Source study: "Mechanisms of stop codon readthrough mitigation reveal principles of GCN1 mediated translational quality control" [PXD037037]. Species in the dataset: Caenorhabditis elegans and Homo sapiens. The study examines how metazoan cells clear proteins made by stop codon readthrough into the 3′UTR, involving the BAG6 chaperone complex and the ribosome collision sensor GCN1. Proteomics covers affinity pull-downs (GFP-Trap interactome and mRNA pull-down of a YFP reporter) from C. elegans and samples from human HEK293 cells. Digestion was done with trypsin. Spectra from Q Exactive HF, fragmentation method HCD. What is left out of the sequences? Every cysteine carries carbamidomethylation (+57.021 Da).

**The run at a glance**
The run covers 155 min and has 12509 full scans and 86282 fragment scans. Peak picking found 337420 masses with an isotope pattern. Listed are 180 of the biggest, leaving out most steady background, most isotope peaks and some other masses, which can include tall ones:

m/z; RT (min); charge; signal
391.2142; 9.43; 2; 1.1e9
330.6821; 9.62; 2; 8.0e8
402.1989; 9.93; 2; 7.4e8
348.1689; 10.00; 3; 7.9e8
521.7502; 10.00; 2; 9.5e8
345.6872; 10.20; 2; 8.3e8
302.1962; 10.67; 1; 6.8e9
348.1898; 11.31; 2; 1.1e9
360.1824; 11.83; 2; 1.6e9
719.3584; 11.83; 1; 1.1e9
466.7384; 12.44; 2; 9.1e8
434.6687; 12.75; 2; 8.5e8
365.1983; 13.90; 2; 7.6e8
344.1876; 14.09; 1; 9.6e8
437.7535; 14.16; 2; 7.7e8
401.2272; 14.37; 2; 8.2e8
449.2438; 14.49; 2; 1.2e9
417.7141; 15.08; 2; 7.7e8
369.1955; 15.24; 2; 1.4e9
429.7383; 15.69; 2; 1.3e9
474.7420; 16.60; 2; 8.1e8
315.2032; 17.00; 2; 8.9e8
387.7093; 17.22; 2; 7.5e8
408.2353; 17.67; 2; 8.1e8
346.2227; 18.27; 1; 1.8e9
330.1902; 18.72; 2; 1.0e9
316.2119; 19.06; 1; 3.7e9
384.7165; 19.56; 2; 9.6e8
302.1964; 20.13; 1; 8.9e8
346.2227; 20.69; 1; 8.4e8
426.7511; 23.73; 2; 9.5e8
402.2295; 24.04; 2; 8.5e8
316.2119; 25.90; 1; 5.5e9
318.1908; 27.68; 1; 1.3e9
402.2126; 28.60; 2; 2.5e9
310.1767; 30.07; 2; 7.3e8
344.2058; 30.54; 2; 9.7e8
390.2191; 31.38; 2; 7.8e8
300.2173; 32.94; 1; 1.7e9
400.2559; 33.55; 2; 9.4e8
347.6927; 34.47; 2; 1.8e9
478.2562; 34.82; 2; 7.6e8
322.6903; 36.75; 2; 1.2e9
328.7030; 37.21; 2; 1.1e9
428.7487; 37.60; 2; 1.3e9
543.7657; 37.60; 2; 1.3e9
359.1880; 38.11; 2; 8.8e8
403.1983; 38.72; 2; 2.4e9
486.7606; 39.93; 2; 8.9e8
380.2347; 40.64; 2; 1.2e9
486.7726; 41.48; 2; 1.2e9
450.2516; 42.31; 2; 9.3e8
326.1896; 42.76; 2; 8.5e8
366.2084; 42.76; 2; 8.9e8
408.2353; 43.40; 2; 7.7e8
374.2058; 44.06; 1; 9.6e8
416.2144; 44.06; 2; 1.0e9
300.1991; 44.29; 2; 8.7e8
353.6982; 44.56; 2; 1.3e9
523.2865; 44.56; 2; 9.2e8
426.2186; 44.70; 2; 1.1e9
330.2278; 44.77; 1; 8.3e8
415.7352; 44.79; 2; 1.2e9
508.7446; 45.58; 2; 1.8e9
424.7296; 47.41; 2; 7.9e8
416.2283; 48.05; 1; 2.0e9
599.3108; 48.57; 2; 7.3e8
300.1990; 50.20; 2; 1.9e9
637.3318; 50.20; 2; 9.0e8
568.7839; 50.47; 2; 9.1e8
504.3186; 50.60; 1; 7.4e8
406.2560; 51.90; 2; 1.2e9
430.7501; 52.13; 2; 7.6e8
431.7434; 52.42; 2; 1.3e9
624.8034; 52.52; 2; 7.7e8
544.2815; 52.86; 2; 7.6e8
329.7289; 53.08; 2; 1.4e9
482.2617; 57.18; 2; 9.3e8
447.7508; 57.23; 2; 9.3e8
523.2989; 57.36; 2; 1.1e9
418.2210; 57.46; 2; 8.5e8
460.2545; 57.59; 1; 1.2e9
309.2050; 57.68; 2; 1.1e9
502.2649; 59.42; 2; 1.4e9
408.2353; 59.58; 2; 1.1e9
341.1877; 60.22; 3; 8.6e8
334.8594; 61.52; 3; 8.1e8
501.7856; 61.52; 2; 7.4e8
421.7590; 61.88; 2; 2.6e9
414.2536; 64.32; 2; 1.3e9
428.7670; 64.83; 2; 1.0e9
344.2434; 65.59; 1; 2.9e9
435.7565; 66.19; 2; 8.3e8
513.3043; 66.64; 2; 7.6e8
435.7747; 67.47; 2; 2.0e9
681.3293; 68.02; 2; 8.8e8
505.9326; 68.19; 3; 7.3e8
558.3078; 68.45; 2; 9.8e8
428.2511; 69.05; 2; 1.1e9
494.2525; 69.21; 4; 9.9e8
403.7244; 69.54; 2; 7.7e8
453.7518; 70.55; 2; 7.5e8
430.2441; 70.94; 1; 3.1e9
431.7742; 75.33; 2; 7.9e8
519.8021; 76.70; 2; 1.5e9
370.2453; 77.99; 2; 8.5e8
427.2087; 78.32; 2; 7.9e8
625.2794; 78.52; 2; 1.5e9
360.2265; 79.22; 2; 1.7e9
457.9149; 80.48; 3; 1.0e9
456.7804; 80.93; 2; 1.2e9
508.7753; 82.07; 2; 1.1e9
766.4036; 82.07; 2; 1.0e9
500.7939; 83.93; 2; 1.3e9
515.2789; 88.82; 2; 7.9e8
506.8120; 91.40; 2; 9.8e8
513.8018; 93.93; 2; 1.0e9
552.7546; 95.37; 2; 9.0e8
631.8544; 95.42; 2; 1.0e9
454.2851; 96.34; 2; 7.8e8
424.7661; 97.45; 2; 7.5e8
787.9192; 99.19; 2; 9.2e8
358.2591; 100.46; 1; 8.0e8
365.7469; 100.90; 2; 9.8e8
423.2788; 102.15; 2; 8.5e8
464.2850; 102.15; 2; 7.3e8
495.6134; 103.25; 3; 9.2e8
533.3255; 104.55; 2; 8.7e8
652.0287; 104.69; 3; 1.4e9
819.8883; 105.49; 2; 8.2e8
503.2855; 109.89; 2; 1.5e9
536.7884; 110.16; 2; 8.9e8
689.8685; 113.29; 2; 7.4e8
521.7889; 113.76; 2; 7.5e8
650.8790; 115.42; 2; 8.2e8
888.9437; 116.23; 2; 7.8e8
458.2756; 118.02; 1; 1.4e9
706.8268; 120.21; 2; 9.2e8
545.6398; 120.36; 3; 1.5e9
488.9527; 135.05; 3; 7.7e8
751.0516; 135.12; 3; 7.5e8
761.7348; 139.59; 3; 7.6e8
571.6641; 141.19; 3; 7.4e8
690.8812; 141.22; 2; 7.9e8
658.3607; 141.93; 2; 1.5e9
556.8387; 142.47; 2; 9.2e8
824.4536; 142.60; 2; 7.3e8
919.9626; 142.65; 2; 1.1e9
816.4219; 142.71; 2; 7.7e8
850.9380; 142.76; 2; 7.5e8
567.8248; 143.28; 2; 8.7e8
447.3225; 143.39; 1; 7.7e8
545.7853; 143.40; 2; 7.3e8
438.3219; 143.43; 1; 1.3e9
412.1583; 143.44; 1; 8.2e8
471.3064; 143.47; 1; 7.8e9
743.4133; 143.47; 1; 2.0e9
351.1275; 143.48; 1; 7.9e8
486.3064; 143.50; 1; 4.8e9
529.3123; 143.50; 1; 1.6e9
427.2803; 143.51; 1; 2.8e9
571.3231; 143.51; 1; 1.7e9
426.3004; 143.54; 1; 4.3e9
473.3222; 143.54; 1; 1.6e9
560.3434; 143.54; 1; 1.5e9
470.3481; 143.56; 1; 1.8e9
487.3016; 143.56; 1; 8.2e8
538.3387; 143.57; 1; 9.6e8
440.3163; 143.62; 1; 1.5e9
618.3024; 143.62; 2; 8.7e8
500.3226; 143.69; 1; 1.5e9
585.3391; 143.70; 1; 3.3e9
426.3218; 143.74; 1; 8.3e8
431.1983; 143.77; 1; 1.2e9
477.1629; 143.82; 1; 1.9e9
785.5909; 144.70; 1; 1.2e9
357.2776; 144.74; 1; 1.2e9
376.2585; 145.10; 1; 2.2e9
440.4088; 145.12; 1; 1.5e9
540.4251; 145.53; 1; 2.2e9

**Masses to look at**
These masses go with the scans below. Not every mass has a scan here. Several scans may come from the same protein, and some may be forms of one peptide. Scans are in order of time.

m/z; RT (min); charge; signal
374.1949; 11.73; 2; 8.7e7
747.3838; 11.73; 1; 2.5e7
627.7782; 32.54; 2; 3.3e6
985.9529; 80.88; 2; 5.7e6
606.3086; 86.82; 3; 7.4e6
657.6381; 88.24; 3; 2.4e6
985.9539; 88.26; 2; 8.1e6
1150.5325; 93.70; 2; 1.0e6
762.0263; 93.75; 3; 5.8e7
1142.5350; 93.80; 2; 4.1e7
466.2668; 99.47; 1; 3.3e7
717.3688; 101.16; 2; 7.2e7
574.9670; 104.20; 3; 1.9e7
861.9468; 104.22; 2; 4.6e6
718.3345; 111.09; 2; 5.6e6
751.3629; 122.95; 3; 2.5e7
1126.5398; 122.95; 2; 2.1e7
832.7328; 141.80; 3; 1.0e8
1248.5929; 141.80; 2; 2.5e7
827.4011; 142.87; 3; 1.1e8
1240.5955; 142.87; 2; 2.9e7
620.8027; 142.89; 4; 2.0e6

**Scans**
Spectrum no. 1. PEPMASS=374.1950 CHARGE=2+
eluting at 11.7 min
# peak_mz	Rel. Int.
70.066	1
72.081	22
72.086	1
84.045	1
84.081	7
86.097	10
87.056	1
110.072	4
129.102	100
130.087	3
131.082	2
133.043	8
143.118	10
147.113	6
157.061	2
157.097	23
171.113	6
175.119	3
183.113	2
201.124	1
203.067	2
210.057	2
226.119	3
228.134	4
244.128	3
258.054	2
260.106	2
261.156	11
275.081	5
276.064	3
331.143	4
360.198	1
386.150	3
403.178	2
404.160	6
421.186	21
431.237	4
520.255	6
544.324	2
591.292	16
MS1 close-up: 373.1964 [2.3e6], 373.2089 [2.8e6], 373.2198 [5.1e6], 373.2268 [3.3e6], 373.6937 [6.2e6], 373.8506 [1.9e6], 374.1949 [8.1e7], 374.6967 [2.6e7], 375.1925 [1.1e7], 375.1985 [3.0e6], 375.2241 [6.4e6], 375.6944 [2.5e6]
Marked peaks: 147.11 [y(1) +K], 261.16 [y(2) +N], 421.19 [y(3) +C], 520.26 [y(4) +V], 591.29 [y(5) +A], 157.10 [b(2) +GV], 228.13 [b(3) +A], 130.09 [y(1)-NH3], 244.13 [y(2)-NH3], 403.18 [y(3)-H2O], 404.16 [y(3)-NH3], 129.10 [a(2)], 143.12 [internal VA-CO], 171.11 [internal VA], 260.11 [internal VC], 275.08 [internal CN], 331.14 [internal AVC], 72.08 [imm V], 84.08 [imm K-NH3], 87.06 [imm N], 133.04 [imm C(cam)]
Suggested sequence: GVAVCNK
Assignment confidence: confident, 99%
Lower-ranked matches: none close

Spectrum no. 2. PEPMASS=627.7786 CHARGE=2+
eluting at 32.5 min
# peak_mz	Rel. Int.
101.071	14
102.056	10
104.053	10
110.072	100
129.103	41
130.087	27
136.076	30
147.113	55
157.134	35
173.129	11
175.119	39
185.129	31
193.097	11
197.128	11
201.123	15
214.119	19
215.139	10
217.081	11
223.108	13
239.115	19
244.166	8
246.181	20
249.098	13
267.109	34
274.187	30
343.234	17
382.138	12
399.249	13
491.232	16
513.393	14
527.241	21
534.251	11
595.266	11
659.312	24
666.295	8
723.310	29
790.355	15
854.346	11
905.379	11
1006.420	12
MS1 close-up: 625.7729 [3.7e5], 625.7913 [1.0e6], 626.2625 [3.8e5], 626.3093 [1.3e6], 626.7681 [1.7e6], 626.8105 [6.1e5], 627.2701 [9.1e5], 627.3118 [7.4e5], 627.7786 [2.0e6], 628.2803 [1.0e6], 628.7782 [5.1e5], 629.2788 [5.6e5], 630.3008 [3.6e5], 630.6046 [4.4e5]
Marked peaks: 175.12 [y(1) +R], 723.31 [y(6)], 854.35 [y(7) +M], 185.13 [b(2) +LA], 659.31 [y(6)-CH4SO], 790.36 [y(7)-CH4SO], 905.38 [y(8)-CH4SO], 1006.42 [y(9)-CH4SO], 157.13 [a(2)], 101.07 [imm Q], 102.06 [imm E], 104.05 [imm M]
Suggested sequence: LATDMGSM[Oxidation]QER
Assignment confidence: confident, 98%
Lower-ranked matches: none close

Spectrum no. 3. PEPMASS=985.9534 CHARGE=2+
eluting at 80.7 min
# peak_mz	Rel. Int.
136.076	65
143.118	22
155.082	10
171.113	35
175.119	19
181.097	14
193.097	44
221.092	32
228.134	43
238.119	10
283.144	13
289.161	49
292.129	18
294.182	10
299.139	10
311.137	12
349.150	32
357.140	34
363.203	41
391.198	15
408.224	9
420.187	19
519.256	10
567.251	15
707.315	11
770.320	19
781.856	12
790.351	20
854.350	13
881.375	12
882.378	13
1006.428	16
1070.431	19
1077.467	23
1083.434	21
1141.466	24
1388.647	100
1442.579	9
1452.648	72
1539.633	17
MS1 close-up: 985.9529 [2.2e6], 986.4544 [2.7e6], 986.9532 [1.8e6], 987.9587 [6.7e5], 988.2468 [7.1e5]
Marked peaks: 175.12 [y(1) +R], 707.32 [y(6)], 854.35 [y(7) +M[Oxidation]], 1070.43 [y(9) +TD], 1141.47 [y(10) +A], 1452.65 [y(13) +PTL], 171.11 [b(2) +AV], 228.13 [b(3) +G], 391.20 [b(4) +Y], 519.26 [b(5) +Q], 790.35 [y(7)-CH4SO], 1006.43 [y(9)-CH4SO], 1077.47 [y(10)-CH4SO], 1388.65 [y(13)-CH4SO], 781.86 [y(14)-H2O^2], 143.12 [a(2)], 363.20 [a(4)], 349.15 [internal GYQ], 136.08 [imm Y]
Suggested sequence: AVGYQPTLATDM[Oxidation]GSMQER
Assignment confidence: probable, 95%
Lower-ranked matches: none close

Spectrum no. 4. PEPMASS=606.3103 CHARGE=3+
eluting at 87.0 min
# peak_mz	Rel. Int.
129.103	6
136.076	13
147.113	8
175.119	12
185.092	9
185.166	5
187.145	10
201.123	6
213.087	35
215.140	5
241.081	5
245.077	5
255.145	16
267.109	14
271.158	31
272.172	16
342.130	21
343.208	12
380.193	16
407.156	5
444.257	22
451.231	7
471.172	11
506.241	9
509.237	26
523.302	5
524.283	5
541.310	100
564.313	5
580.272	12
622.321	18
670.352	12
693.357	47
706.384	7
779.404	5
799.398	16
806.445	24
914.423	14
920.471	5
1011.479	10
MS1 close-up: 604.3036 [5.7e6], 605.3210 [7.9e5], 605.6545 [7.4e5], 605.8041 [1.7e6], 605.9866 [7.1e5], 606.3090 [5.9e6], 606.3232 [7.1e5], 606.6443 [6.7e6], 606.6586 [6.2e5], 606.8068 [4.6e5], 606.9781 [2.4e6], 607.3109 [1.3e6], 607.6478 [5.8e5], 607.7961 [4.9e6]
Marked peaks: 175.12 [y(1) +R], 272.17 [y(2) +P], 343.21 [y(3) +A], 444.26 [y(4) +T], 541.31 [y(5) +P], 271.16 [y(5)^2], 670.35 [y(6) +E], 799.40 [y(7) +E], 914.42 [y(8) +D], 1011.48 [y(9) +P], 506.24 [y(9)^2], 380.19 [b(3) +LEH], 509.24 [b(4) +E], 622.32 [b(5) +I], 693.36 [b(6) +A], 806.45 [b(7) +L], 255.15 [y(2)-NH3], 523.30 [y(5)-H2O], 524.28 [y(5)-NH3], 215.14 [a(2)], 185.09 [internal PD-CO], 213.09 [internal PD], 245.08 [internal DE], 267.11 [internal EH], 342.13 [internal PDE], 451.23 [internal HEIA], 471.17 [internal PDEE]
Suggested sequence: LEHEIALPDEEPTAPR
Assignment confidence: confident, 99%
Lower-ranked matches: none close

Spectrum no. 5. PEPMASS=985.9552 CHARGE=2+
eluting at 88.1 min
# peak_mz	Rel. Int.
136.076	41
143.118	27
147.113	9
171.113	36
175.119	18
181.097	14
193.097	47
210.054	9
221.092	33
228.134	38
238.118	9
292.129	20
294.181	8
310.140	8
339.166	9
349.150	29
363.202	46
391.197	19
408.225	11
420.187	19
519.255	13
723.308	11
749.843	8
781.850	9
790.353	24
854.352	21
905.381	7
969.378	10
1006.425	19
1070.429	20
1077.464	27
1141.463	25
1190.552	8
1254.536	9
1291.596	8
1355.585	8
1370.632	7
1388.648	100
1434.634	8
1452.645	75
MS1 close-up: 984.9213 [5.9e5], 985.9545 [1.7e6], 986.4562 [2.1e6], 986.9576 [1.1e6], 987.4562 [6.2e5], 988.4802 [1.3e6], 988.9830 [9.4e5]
Same precursor as scan 3, but 7 min later. A modification may sit on another residue here, which would move the fragments between the two sites. Shared peaks include scan 3's b(3), b(4), b(5), y(1), y(7), y(9), y(10) and y(13).
Marked peaks: 175.12 [y(1) +R], 723.31 [y(6)], 854.35 [y(7) +M], 969.38 [y(8) +D], 1070.43 [y(9) +T], 1141.46 [y(10) +A], 1254.54 [y(11) +L], 1355.59 [y(12) +T], 1452.65 [y(13) +P], 171.11 [b(2) +AV], 228.13 [b(3) +G], 391.20 [b(4) +Y], 519.26 [b(5) +Q], 790.35 [y(7)-CH4SO], 905.38 [y(8)-CH4SO], 1006.43 [y(9)-CH4SO], 1077.46 [y(10)-CH4SO], 1190.55 [y(11)-CH4SO], 1291.60 [y(12)-CH4SO], 1388.65 [y(13)-CH4SO], 1434.63 [y(13)-H2O], 781.85 [y(14)-H2O^2], 143.12 [a(2)], 363.20 [a(4)], 193.10 [internal GY-CO], 221.09 [internal GY], 292.13 [internal YQ], 349.15 [internal GYQ], 136.08 [imm Y]
Suggested sequence: AVGYQPTLATDMGSM[Oxidation]QER
Assignment confidence: probable, 95%
Lower-ranked matches: none close

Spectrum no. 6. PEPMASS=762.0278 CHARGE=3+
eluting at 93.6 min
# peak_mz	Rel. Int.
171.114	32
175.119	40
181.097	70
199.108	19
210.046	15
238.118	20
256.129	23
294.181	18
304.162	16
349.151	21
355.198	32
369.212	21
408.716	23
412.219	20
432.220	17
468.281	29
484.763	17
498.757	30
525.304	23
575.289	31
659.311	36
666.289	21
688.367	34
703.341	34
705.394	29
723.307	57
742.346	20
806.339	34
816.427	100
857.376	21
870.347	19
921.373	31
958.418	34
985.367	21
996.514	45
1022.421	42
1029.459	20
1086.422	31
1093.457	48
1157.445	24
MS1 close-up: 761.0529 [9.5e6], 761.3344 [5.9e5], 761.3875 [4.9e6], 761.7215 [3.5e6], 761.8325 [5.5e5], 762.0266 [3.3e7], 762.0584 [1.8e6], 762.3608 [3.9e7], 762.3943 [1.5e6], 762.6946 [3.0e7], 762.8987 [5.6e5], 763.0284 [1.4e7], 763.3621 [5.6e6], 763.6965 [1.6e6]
Marked peaks: 175.12 [y(1) +R], 304.16 [y(2) +E], 432.22 [y(3) +Q], 666.29 [y(5) +SM[Oxidation]], 723.31 [y(6) +G], 870.35 [y(7) +M[Oxidation]], 985.37 [y(8) +D], 1086.42 [y(9) +T], 1157.45 [y(10) +A], 369.21 [b(4)], 468.28 [b(5) +V], 525.30 [b(6) +G], 688.37 [b(7) +Y], 816.43 [b(8) +Q], 659.31 [y(6)-CH4SO], 921.37 [y(8)-CH4SO], 1022.42 [y(9)-CH4SO], 1093.46 [y(10)-CH4SO], 996.51 [b(10)-H2O], 171.11 [internal AV], 181.10 [internal PT-H2O], 199.11 [internal PT], 238.12 [internal PSA-H2O], 256.13 [internal PSA], 349.15 [internal GYQ], 355.20 [internal PSAV], 412.22 [internal PSAVG]
Suggested sequence: IPSAVGYQPTLATDM[Oxidation]GSM[Oxidation]QER
Assignment confidence: confident, 99%
Lower-ranked matches: none close

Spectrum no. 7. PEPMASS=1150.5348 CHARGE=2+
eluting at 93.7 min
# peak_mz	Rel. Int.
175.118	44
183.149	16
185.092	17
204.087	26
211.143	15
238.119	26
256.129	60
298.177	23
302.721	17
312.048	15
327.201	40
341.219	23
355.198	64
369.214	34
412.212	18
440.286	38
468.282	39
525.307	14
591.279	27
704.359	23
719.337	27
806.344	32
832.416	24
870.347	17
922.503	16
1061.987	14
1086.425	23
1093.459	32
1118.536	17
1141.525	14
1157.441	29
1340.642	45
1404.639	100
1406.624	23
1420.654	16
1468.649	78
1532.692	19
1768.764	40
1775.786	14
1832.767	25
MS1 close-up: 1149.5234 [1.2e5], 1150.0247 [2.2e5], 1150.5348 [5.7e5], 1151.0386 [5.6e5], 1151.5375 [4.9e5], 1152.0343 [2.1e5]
Marked peaks: 175.12 [y(1) +R], 870.35 [y(7)], 1086.43 [y(9) +TD], 1157.44 [y(10) +A], 1775.79 [y(15)], 1832.77 [y(16) +G], 211.14 [b(2) +IP], 298.18 [b(3) +S], 369.21 [b(4) +A], 468.28 [b(5) +V], 525.31 [b(6) +G], 183.15 [a(2)], 341.22 [a(4)], 440.29 [a(5)], 1141.53 [parent-H2O^2], 238.12 [internal PSA-H2O], 256.13 [internal PSA], 355.20 [internal PSAV]
Suggested sequence: IPSAVGYQP[Oxidation]TLATDM[Dioxidation]GSMQER
Assignment confidence: possible, 40%
Lower-ranked matches: none close

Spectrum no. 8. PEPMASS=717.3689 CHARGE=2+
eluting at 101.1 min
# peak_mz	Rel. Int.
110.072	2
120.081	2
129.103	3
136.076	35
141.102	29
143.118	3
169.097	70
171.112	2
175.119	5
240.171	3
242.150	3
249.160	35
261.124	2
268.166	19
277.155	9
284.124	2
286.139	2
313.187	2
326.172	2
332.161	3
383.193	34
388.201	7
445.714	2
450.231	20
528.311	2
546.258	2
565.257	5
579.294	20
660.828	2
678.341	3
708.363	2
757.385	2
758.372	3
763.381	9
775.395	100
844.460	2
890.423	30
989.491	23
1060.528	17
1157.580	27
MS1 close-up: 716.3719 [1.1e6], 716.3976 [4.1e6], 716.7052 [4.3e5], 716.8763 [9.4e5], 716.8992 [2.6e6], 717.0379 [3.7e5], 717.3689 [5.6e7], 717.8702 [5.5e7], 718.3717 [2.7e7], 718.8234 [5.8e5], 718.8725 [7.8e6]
Marked peaks: 175.12 [y(1) +R], 450.23 [y(4) +STS], 565.26 [y(5) +D], 678.34 [y(6) +L], 775.40 [y(7) +P], 388.20 [y(7)^2], 890.42 [y(8) +D], 445.71 [y(8)^2], 989.49 [y(9) +V], 1060.53 [y(10) +A], 1157.58 [y(11) +P], 579.29 [y(11)^2], 660.83 [y(12)^2 +Y], 277.16 [b(2) +IY], 757.39 [y(7)-H2O], 758.37 [y(7)-NH3], 249.16 [a(2)], 708.36 [parent-H2O^2], 141.10 [internal PA-CO], 143.12 [internal AV-CO], 169.10 [internal PA], 171.11 [internal AV], 261.12 [internal YP], 268.17 [internal PAV], 286.14 [internal AVD], 326.17 [internal DPL], 332.16 [internal YPA], 383.19 [internal PAVD], 136.08 [imm Y]
Suggested sequence: IYPAVDPLDSTSR
Assignment confidence: confident, 99%
Lower-ranked matches: none close

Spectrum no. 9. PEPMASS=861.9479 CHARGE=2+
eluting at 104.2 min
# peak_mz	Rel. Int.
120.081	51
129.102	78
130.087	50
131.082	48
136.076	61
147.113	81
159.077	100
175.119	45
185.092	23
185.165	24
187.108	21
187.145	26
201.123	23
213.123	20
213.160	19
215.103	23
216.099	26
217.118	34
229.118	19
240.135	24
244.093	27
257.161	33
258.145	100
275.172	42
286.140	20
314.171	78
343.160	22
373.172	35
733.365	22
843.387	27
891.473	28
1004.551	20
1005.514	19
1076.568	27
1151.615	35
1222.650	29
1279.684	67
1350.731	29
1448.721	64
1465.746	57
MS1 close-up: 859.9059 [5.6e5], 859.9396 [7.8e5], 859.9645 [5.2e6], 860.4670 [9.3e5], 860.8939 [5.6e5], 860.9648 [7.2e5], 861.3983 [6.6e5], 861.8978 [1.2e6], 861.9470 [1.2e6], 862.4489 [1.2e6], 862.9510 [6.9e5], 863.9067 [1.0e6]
Marked peaks: 147.11 [y(1) +K], 275.17 [y(2) +Q], 891.47 [y(7)], 1004.55 [y(8) +I], 1151.62 [y(9) +F], 1222.65 [y(10) +A], 1279.68 [y(11) +G], 1350.73 [y(12) +A], 1465.75 [y(13) +D], 733.37 [y(13)^2], 159.08 [b(2) +SA], 258.15 [b(3) +V], 373.17 [b(4) +D], 1448.72 [b(14)], 129.10 [y(1)-H2O], 130.09 [y(1)-NH3], 257.16 [y(2)-H2O], 240.14 [b(3)-H2O], 131.08 [a(2)], 187.11 [internal VD-CO], 215.10 [internal VD], 216.10 [internal DQ-CO], 244.09 [internal DQ], 286.14 [internal AVD], 343.16 [internal VDAG], 120.08 [imm F]
Suggested sequence: SAVDAGAFIRPTFDQK
Assignment confidence: confident, 99%
Lower-ranked matches: none close

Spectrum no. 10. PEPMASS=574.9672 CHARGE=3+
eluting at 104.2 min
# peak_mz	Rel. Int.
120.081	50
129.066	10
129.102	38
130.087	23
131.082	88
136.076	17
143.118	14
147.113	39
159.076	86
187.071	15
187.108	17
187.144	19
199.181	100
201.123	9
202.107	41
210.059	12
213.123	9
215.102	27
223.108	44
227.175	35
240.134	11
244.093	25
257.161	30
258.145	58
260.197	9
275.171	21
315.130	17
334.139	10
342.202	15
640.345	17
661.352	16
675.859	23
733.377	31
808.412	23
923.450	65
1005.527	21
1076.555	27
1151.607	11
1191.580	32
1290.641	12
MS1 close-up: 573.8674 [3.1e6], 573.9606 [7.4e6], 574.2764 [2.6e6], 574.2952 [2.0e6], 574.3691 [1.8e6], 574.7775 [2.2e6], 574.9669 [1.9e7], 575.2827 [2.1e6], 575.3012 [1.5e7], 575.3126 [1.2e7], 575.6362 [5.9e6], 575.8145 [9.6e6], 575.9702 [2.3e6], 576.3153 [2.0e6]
The same neutral mass as scan 9, in a different charge state and at about the same time. The peaks in common include scan 9's b(2), b(3), y(1), y(2) and y(13)^2.
Marked peaks: 147.11 [y(1) +K], 275.17 [y(2) +Q], 640.35 [y(11)^2], 675.86 [y(12)^2 +A], 733.38 [y(13)^2 +D], 159.08 [b(2) +SA], 258.15 [b(3) +V], 129.10 [y(1)-H2O], 130.09 [y(1)-NH3], 257.16 [y(2)-H2O], 240.13 [b(3)-H2O], 131.08 [a(2)], 244.09 [internal DAG], 315.13 [internal DAGA], 120.08 [imm F]
Suggested sequence: SAVDAGAFIRPTFDQK
Assignment confidence: probable, 90%
Lower-ranked matches: none close

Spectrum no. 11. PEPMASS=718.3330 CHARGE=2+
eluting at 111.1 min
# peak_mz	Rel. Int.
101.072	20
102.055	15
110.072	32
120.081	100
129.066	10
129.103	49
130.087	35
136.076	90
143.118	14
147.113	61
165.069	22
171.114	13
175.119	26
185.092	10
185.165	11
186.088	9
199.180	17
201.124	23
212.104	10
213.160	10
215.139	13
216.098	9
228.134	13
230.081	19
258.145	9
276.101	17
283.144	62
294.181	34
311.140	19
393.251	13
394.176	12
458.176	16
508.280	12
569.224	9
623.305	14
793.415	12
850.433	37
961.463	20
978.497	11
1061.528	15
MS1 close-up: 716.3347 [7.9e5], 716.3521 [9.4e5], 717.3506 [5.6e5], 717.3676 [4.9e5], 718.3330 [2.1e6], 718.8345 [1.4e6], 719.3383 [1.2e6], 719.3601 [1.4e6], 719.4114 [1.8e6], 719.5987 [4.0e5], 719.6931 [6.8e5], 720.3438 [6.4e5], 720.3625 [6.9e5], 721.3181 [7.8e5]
Marked peaks: 147.11 [y(1) +K], 294.18 [y(2) +F], 393.25 [y(3) +V], 508.28 [y(4) +D], 623.31 [y(5) +D], 793.42 [y(7) +GI], 850.43 [y(8) +G], 978.50 [y(9) +Q], 311.14 [b(2) +FY], 458.18 [b(3) +M[Oxidation]], 129.10 [y(1)-H2O], 130.09 [y(1)-NH3], 961.46 [y(9)-NH3], 1061.53 [y(10)-CH4SO], 394.18 [b(3)-CH4SO], 283.14 [a(2)], 143.12 [internal GI-CO], 171.11 [internal GI], 186.09 [internal QG], 228.13 [internal GGI], 276.10 [internal M[Oxidation]Q], 101.07 [imm Q], 120.08 [imm F], 136.08 [imm Y]
Suggested sequence: FYM[Oxidation]QGGIDDVFK
Assignment confidence: confident, 99%
Lower-ranked matches: none close

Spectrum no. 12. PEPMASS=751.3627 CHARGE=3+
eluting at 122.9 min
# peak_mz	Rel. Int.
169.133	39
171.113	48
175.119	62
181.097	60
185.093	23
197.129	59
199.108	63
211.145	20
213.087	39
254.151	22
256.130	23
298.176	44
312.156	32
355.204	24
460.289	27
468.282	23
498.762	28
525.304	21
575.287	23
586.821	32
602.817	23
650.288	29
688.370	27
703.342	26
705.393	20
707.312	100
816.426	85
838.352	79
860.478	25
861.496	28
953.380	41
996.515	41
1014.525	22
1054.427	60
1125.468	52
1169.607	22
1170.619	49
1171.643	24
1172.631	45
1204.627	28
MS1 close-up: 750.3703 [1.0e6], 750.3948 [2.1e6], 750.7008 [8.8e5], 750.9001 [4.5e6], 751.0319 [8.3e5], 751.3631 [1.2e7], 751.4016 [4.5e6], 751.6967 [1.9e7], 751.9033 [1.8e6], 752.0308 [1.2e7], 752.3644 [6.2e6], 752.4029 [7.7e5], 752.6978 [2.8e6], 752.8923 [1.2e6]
Compared with scan 6, the neutral mass is about 32.00 Da lighter. The peaks in common include that scan's b(5), b(6), b(7), b(8) and y(1). Shifted by that mass: scan 6's y(7) to 838.35, y(8) to 953.38, y(9) to 1054.43, y(10) to 1125.47.
Marked peaks: 175.12 [y(1) +R], 650.29 [y(5)], 707.31 [y(6) +G], 838.35 [y(7) +M], 953.38 [y(8) +D], 1054.43 [y(9) +T], 1125.47 [y(10) +A], 211.15 [b(2) +IP], 298.18 [b(3) +S], 468.28 [b(5) +AV], 525.30 [b(6) +G], 688.37 [b(7) +Y], 816.43 [b(8) +Q], 1014.53 [b(10) +PT], 996.52 [b(10)-H2O], 171.11 [internal AV], 181.10 [internal PT-H2O], 185.09 [internal PS], 199.11 [internal PT], 256.13 [internal PSA], 575.29 [internal PSAVGY]
Suggested sequence: IPSAVGYQPTLATDMGSMQER
Assignment confidence: confident, 98%
Lower-ranked matches: none close

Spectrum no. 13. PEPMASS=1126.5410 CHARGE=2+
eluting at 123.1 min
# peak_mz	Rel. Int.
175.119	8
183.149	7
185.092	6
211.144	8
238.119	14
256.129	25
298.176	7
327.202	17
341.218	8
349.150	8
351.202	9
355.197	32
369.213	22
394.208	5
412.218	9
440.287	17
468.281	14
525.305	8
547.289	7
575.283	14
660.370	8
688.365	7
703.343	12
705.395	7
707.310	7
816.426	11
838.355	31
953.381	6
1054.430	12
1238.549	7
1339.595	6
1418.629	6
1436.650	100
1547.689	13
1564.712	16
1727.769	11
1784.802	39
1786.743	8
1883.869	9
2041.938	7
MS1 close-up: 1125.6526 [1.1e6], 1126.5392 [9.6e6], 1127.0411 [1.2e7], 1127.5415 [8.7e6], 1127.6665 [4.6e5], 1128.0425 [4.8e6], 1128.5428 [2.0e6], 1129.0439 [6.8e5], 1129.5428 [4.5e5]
The same neutral mass as scan 12, at another charge and at about the same time. The peaks in common include scan 12's b(6), b(7), b(8), y(1), y(6), y(7), y(8) and y(9).
Marked peaks: 175.12 [y(1) +R], 707.31 [y(6)], 838.36 [y(7) +M], 953.38 [y(8) +D], 1054.43 [y(9) +T], 1238.55 [y(11) +LA], 1339.60 [y(12) +T], 1436.65 [y(13) +P], 1564.71 [y(14) +Q], 1727.77 [y(15) +Y], 1784.80 [y(16) +G], 1883.87 [y(17) +V], 2041.94 [y(19) +SA], 211.14 [b(2) +IP], 298.18 [b(3) +S], 369.21 [b(4) +A], 468.28 [b(5) +V], 525.31 [b(6) +G], 688.37 [b(7) +Y], 816.43 [b(8) +Q], 1418.63 [y(13)-H2O], 1547.69 [y(14)-NH3], 351.20 [b(4)-H2O], 183.15 [a(2)], 341.22 [a(4)], 440.29 [a(5)], 660.37 [a(7)], 185.09 [internal PS], 238.12 [internal PSA-H2O], 256.13 [internal PSA], 349.15 [internal GYQ], 355.20 [internal PSAV], 412.22 [internal PSAVG], 575.28 [internal PSAVGY]
Suggested sequence: IPSAVGYQPTLATDMGSMQER
Assignment confidence: confident, 99%
Lower-ranked matches: none close

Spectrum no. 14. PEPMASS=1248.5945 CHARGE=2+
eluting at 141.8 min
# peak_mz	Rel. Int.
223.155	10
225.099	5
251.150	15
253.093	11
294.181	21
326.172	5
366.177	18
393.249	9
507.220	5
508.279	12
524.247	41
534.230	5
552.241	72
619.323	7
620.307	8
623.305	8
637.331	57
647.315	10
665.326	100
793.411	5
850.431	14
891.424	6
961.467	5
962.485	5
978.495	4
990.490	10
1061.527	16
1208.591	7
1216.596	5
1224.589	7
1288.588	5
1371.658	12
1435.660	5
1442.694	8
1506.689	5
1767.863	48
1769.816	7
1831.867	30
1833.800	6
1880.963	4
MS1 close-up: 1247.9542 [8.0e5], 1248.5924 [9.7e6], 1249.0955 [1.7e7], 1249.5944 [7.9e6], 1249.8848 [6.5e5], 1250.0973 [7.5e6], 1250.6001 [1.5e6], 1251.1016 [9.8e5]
Against scan 11, the neutral mass is about 1060.52 Da heavier. Shared peaks include scan 11's y(2), y(3), y(4), y(5), y(7), y(8) and y(9). Moved by the same mass: that scan's b(2) to 1371.66 (b(12) here).
Marked peaks: 294.18 [y(2) +FK], 393.25 [y(3) +V], 508.28 [y(4) +D], 623.31 [y(5) +D], 793.41 [y(7) +GI], 850.43 [y(8) +G], 978.50 [y(9) +Q], 1288.59 [y(11) +YM[Oxidation]], 1435.66 [y(12) +F], 1506.69 [y(13) +A], 1831.87 [y(16) +PEV], 552.24 [b(5)], 665.33 [b(6) +L], 891.42 [b(8) +PE], 990.49 [b(9) +V], 1061.53 [b(10) +A], 1208.59 [b(11) +F], 1371.66 [b(12) +Y], 961.47 [y(9)-NH3], 1224.59 [y(11)-CH4SO], 1442.69 [y(13)-CH4SO], 1767.86 [y(16)-CH4SO], 534.23 [b(5)-H2O], 647.32 [b(6)-H2O], 524.25 [a(5)], 637.33 [a(6)], 1216.60 [parent-CH4SO^2], 223.16 [internal HL-CO], 225.10 [internal DH-CO], 251.15 [internal HL], 253.09 [internal DH], 326.17 [internal PEV], 366.18 [internal LDH]
Suggested sequence: GELDHLPEVAFYM[Oxidation]QGGIDDVFK
Assignment confidence: confident, 99%
Lower-ranked matches: none close

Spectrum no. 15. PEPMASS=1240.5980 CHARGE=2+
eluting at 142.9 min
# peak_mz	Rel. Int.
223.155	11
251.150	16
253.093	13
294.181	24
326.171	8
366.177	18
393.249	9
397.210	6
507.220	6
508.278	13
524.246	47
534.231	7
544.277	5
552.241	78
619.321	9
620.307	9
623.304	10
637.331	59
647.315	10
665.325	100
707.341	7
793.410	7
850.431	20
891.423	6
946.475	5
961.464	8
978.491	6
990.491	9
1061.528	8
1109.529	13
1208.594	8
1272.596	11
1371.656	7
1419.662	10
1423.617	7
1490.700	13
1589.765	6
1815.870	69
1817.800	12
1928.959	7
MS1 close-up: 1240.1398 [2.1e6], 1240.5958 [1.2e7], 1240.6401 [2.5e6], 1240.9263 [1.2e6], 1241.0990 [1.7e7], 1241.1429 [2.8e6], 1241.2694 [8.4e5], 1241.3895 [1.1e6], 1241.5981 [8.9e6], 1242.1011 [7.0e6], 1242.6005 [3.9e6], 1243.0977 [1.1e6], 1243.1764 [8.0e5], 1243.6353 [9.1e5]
Relative to scan 14, this peptide measures about 15.99 Da lighter. Recurring here: scan 14's b(12), y(2), y(3), y(4), y(5), y(7), y(8) and y(9). Moved by the same mass: that scan's y(11) to 1272.60, y(12) to 1419.66, y(13) to 1490.70, y(16) to 1815.87.
Marked peaks: 294.18 [y(2) +FK], 393.25 [y(3) +V], 508.28 [y(4) +D], 623.30 [y(5) +D], 793.41 [y(7) +GI], 850.43 [y(8) +G], 978.49 [y(9) +Q], 1109.53 [y(10) +M], 1272.60 [y(11) +Y], 1419.66 [y(12) +F], 1490.70 [y(13) +A], 1589.77 [y(14) +V], 1815.87 [y(16) +PE], 1928.96 [y(17) +L], 552.24 [b(5)], 665.33 [b(6) +L], 891.42 [b(8) +PE], 990.49 [b(9) +V], 1061.53 [b(10) +A], 1208.59 [b(11) +F], 1371.66 [b(12) +Y], 961.46 [y(9)-NH3], 534.23 [b(5)-H2O], 647.32 [b(6)-H2O], 524.25 [a(5)], 637.33 [a(6)], 223.16 [internal HL-CO], 251.15 [internal HL], 253.09 [internal DH], 326.17 [internal PEV], 366.18 [internal LDH], 397.21 [internal PEVA], 544.28 [internal PEVAF], 707.34 [internal PEVAFY]
Suggested sequence: GELDHLPEVAFYMQGGIDDVFK
Assignment confidence: confident, 99%
Lower-ranked matches: none close

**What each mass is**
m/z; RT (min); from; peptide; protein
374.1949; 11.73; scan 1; GVAVCNK; ttr-16
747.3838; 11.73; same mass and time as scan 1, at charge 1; GVAVCNK; ttr-16
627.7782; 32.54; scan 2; LATDMGSM[Oxidation]QER; atp-2
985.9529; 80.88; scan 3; AVGYQPTLATDM[Oxidation]GSMQER; atp-2
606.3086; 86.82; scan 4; LEHEIALPDEEPTAPR; usp-5
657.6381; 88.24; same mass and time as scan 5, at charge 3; AVGYQPTLATDMGSM[Oxidation]QER; atp-2
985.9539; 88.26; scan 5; AVGYQPTLATDMGSM[Oxidation]QER; atp-2
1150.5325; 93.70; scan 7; IPSAVGYQP[Oxidation]TLATDM[Dioxidation]GSMQER (only a guess); atp-2, if the peptide is right
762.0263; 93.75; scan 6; IPSAVGYQPTLATDM[Oxidation]GSM[Oxidation]QER; atp-2
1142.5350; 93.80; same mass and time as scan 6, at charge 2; IPSAVGYQPTLATDM[Oxidation]GSM[Oxidation]QER; atp-2
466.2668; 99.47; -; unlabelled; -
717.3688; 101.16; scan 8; IYPAVDPLDSTSR; atp-2 (or a close relative)
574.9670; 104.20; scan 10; SAVDAGAFIRPTFDQK; usp-5
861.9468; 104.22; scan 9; SAVDAGAFIRPTFDQK; usp-5
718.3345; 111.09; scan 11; FYM[Oxidation]QGGIDDVFK; atp-2
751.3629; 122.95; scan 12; IPSAVGYQPTLATDMGSMQER; atp-2
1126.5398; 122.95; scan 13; IPSAVGYQPTLATDMGSMQER; atp-2
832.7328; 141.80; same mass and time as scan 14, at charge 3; GELDHLPEVAFYM[Oxidation]QGGIDDVFK; atp-2
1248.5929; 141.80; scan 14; GELDHLPEVAFYM[Oxidation]QGGIDDVFK; atp-2
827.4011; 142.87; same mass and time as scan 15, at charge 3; GELDHLPEVAFYMQGGIDDVFK; atp-2
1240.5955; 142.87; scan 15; GELDHLPEVAFYMQGGIDDVFK; atp-2
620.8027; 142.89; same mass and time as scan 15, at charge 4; GELDHLPEVAFYMQGGIDDVFK; atp-2

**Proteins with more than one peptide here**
- Scans 2, 3, 5, 6, 8, 11, 12, 13, 14 and 15: 6 peptides of ATP synthase subunit beta, mitochondrial (atp-2, P46561). These scans cover residues 334-354, 403-415 and 506-527 of its 538 residues. 1 of the peptides could also come from a close relative. Scan 7 may belong here too.
- Scans 4, 9 and 10: 2 peptides of Ubiquitin carboxyl-terminal hydrolase (usp-5, P91502). These scans cover residues 9-24 and 572-587 of its 789 residues.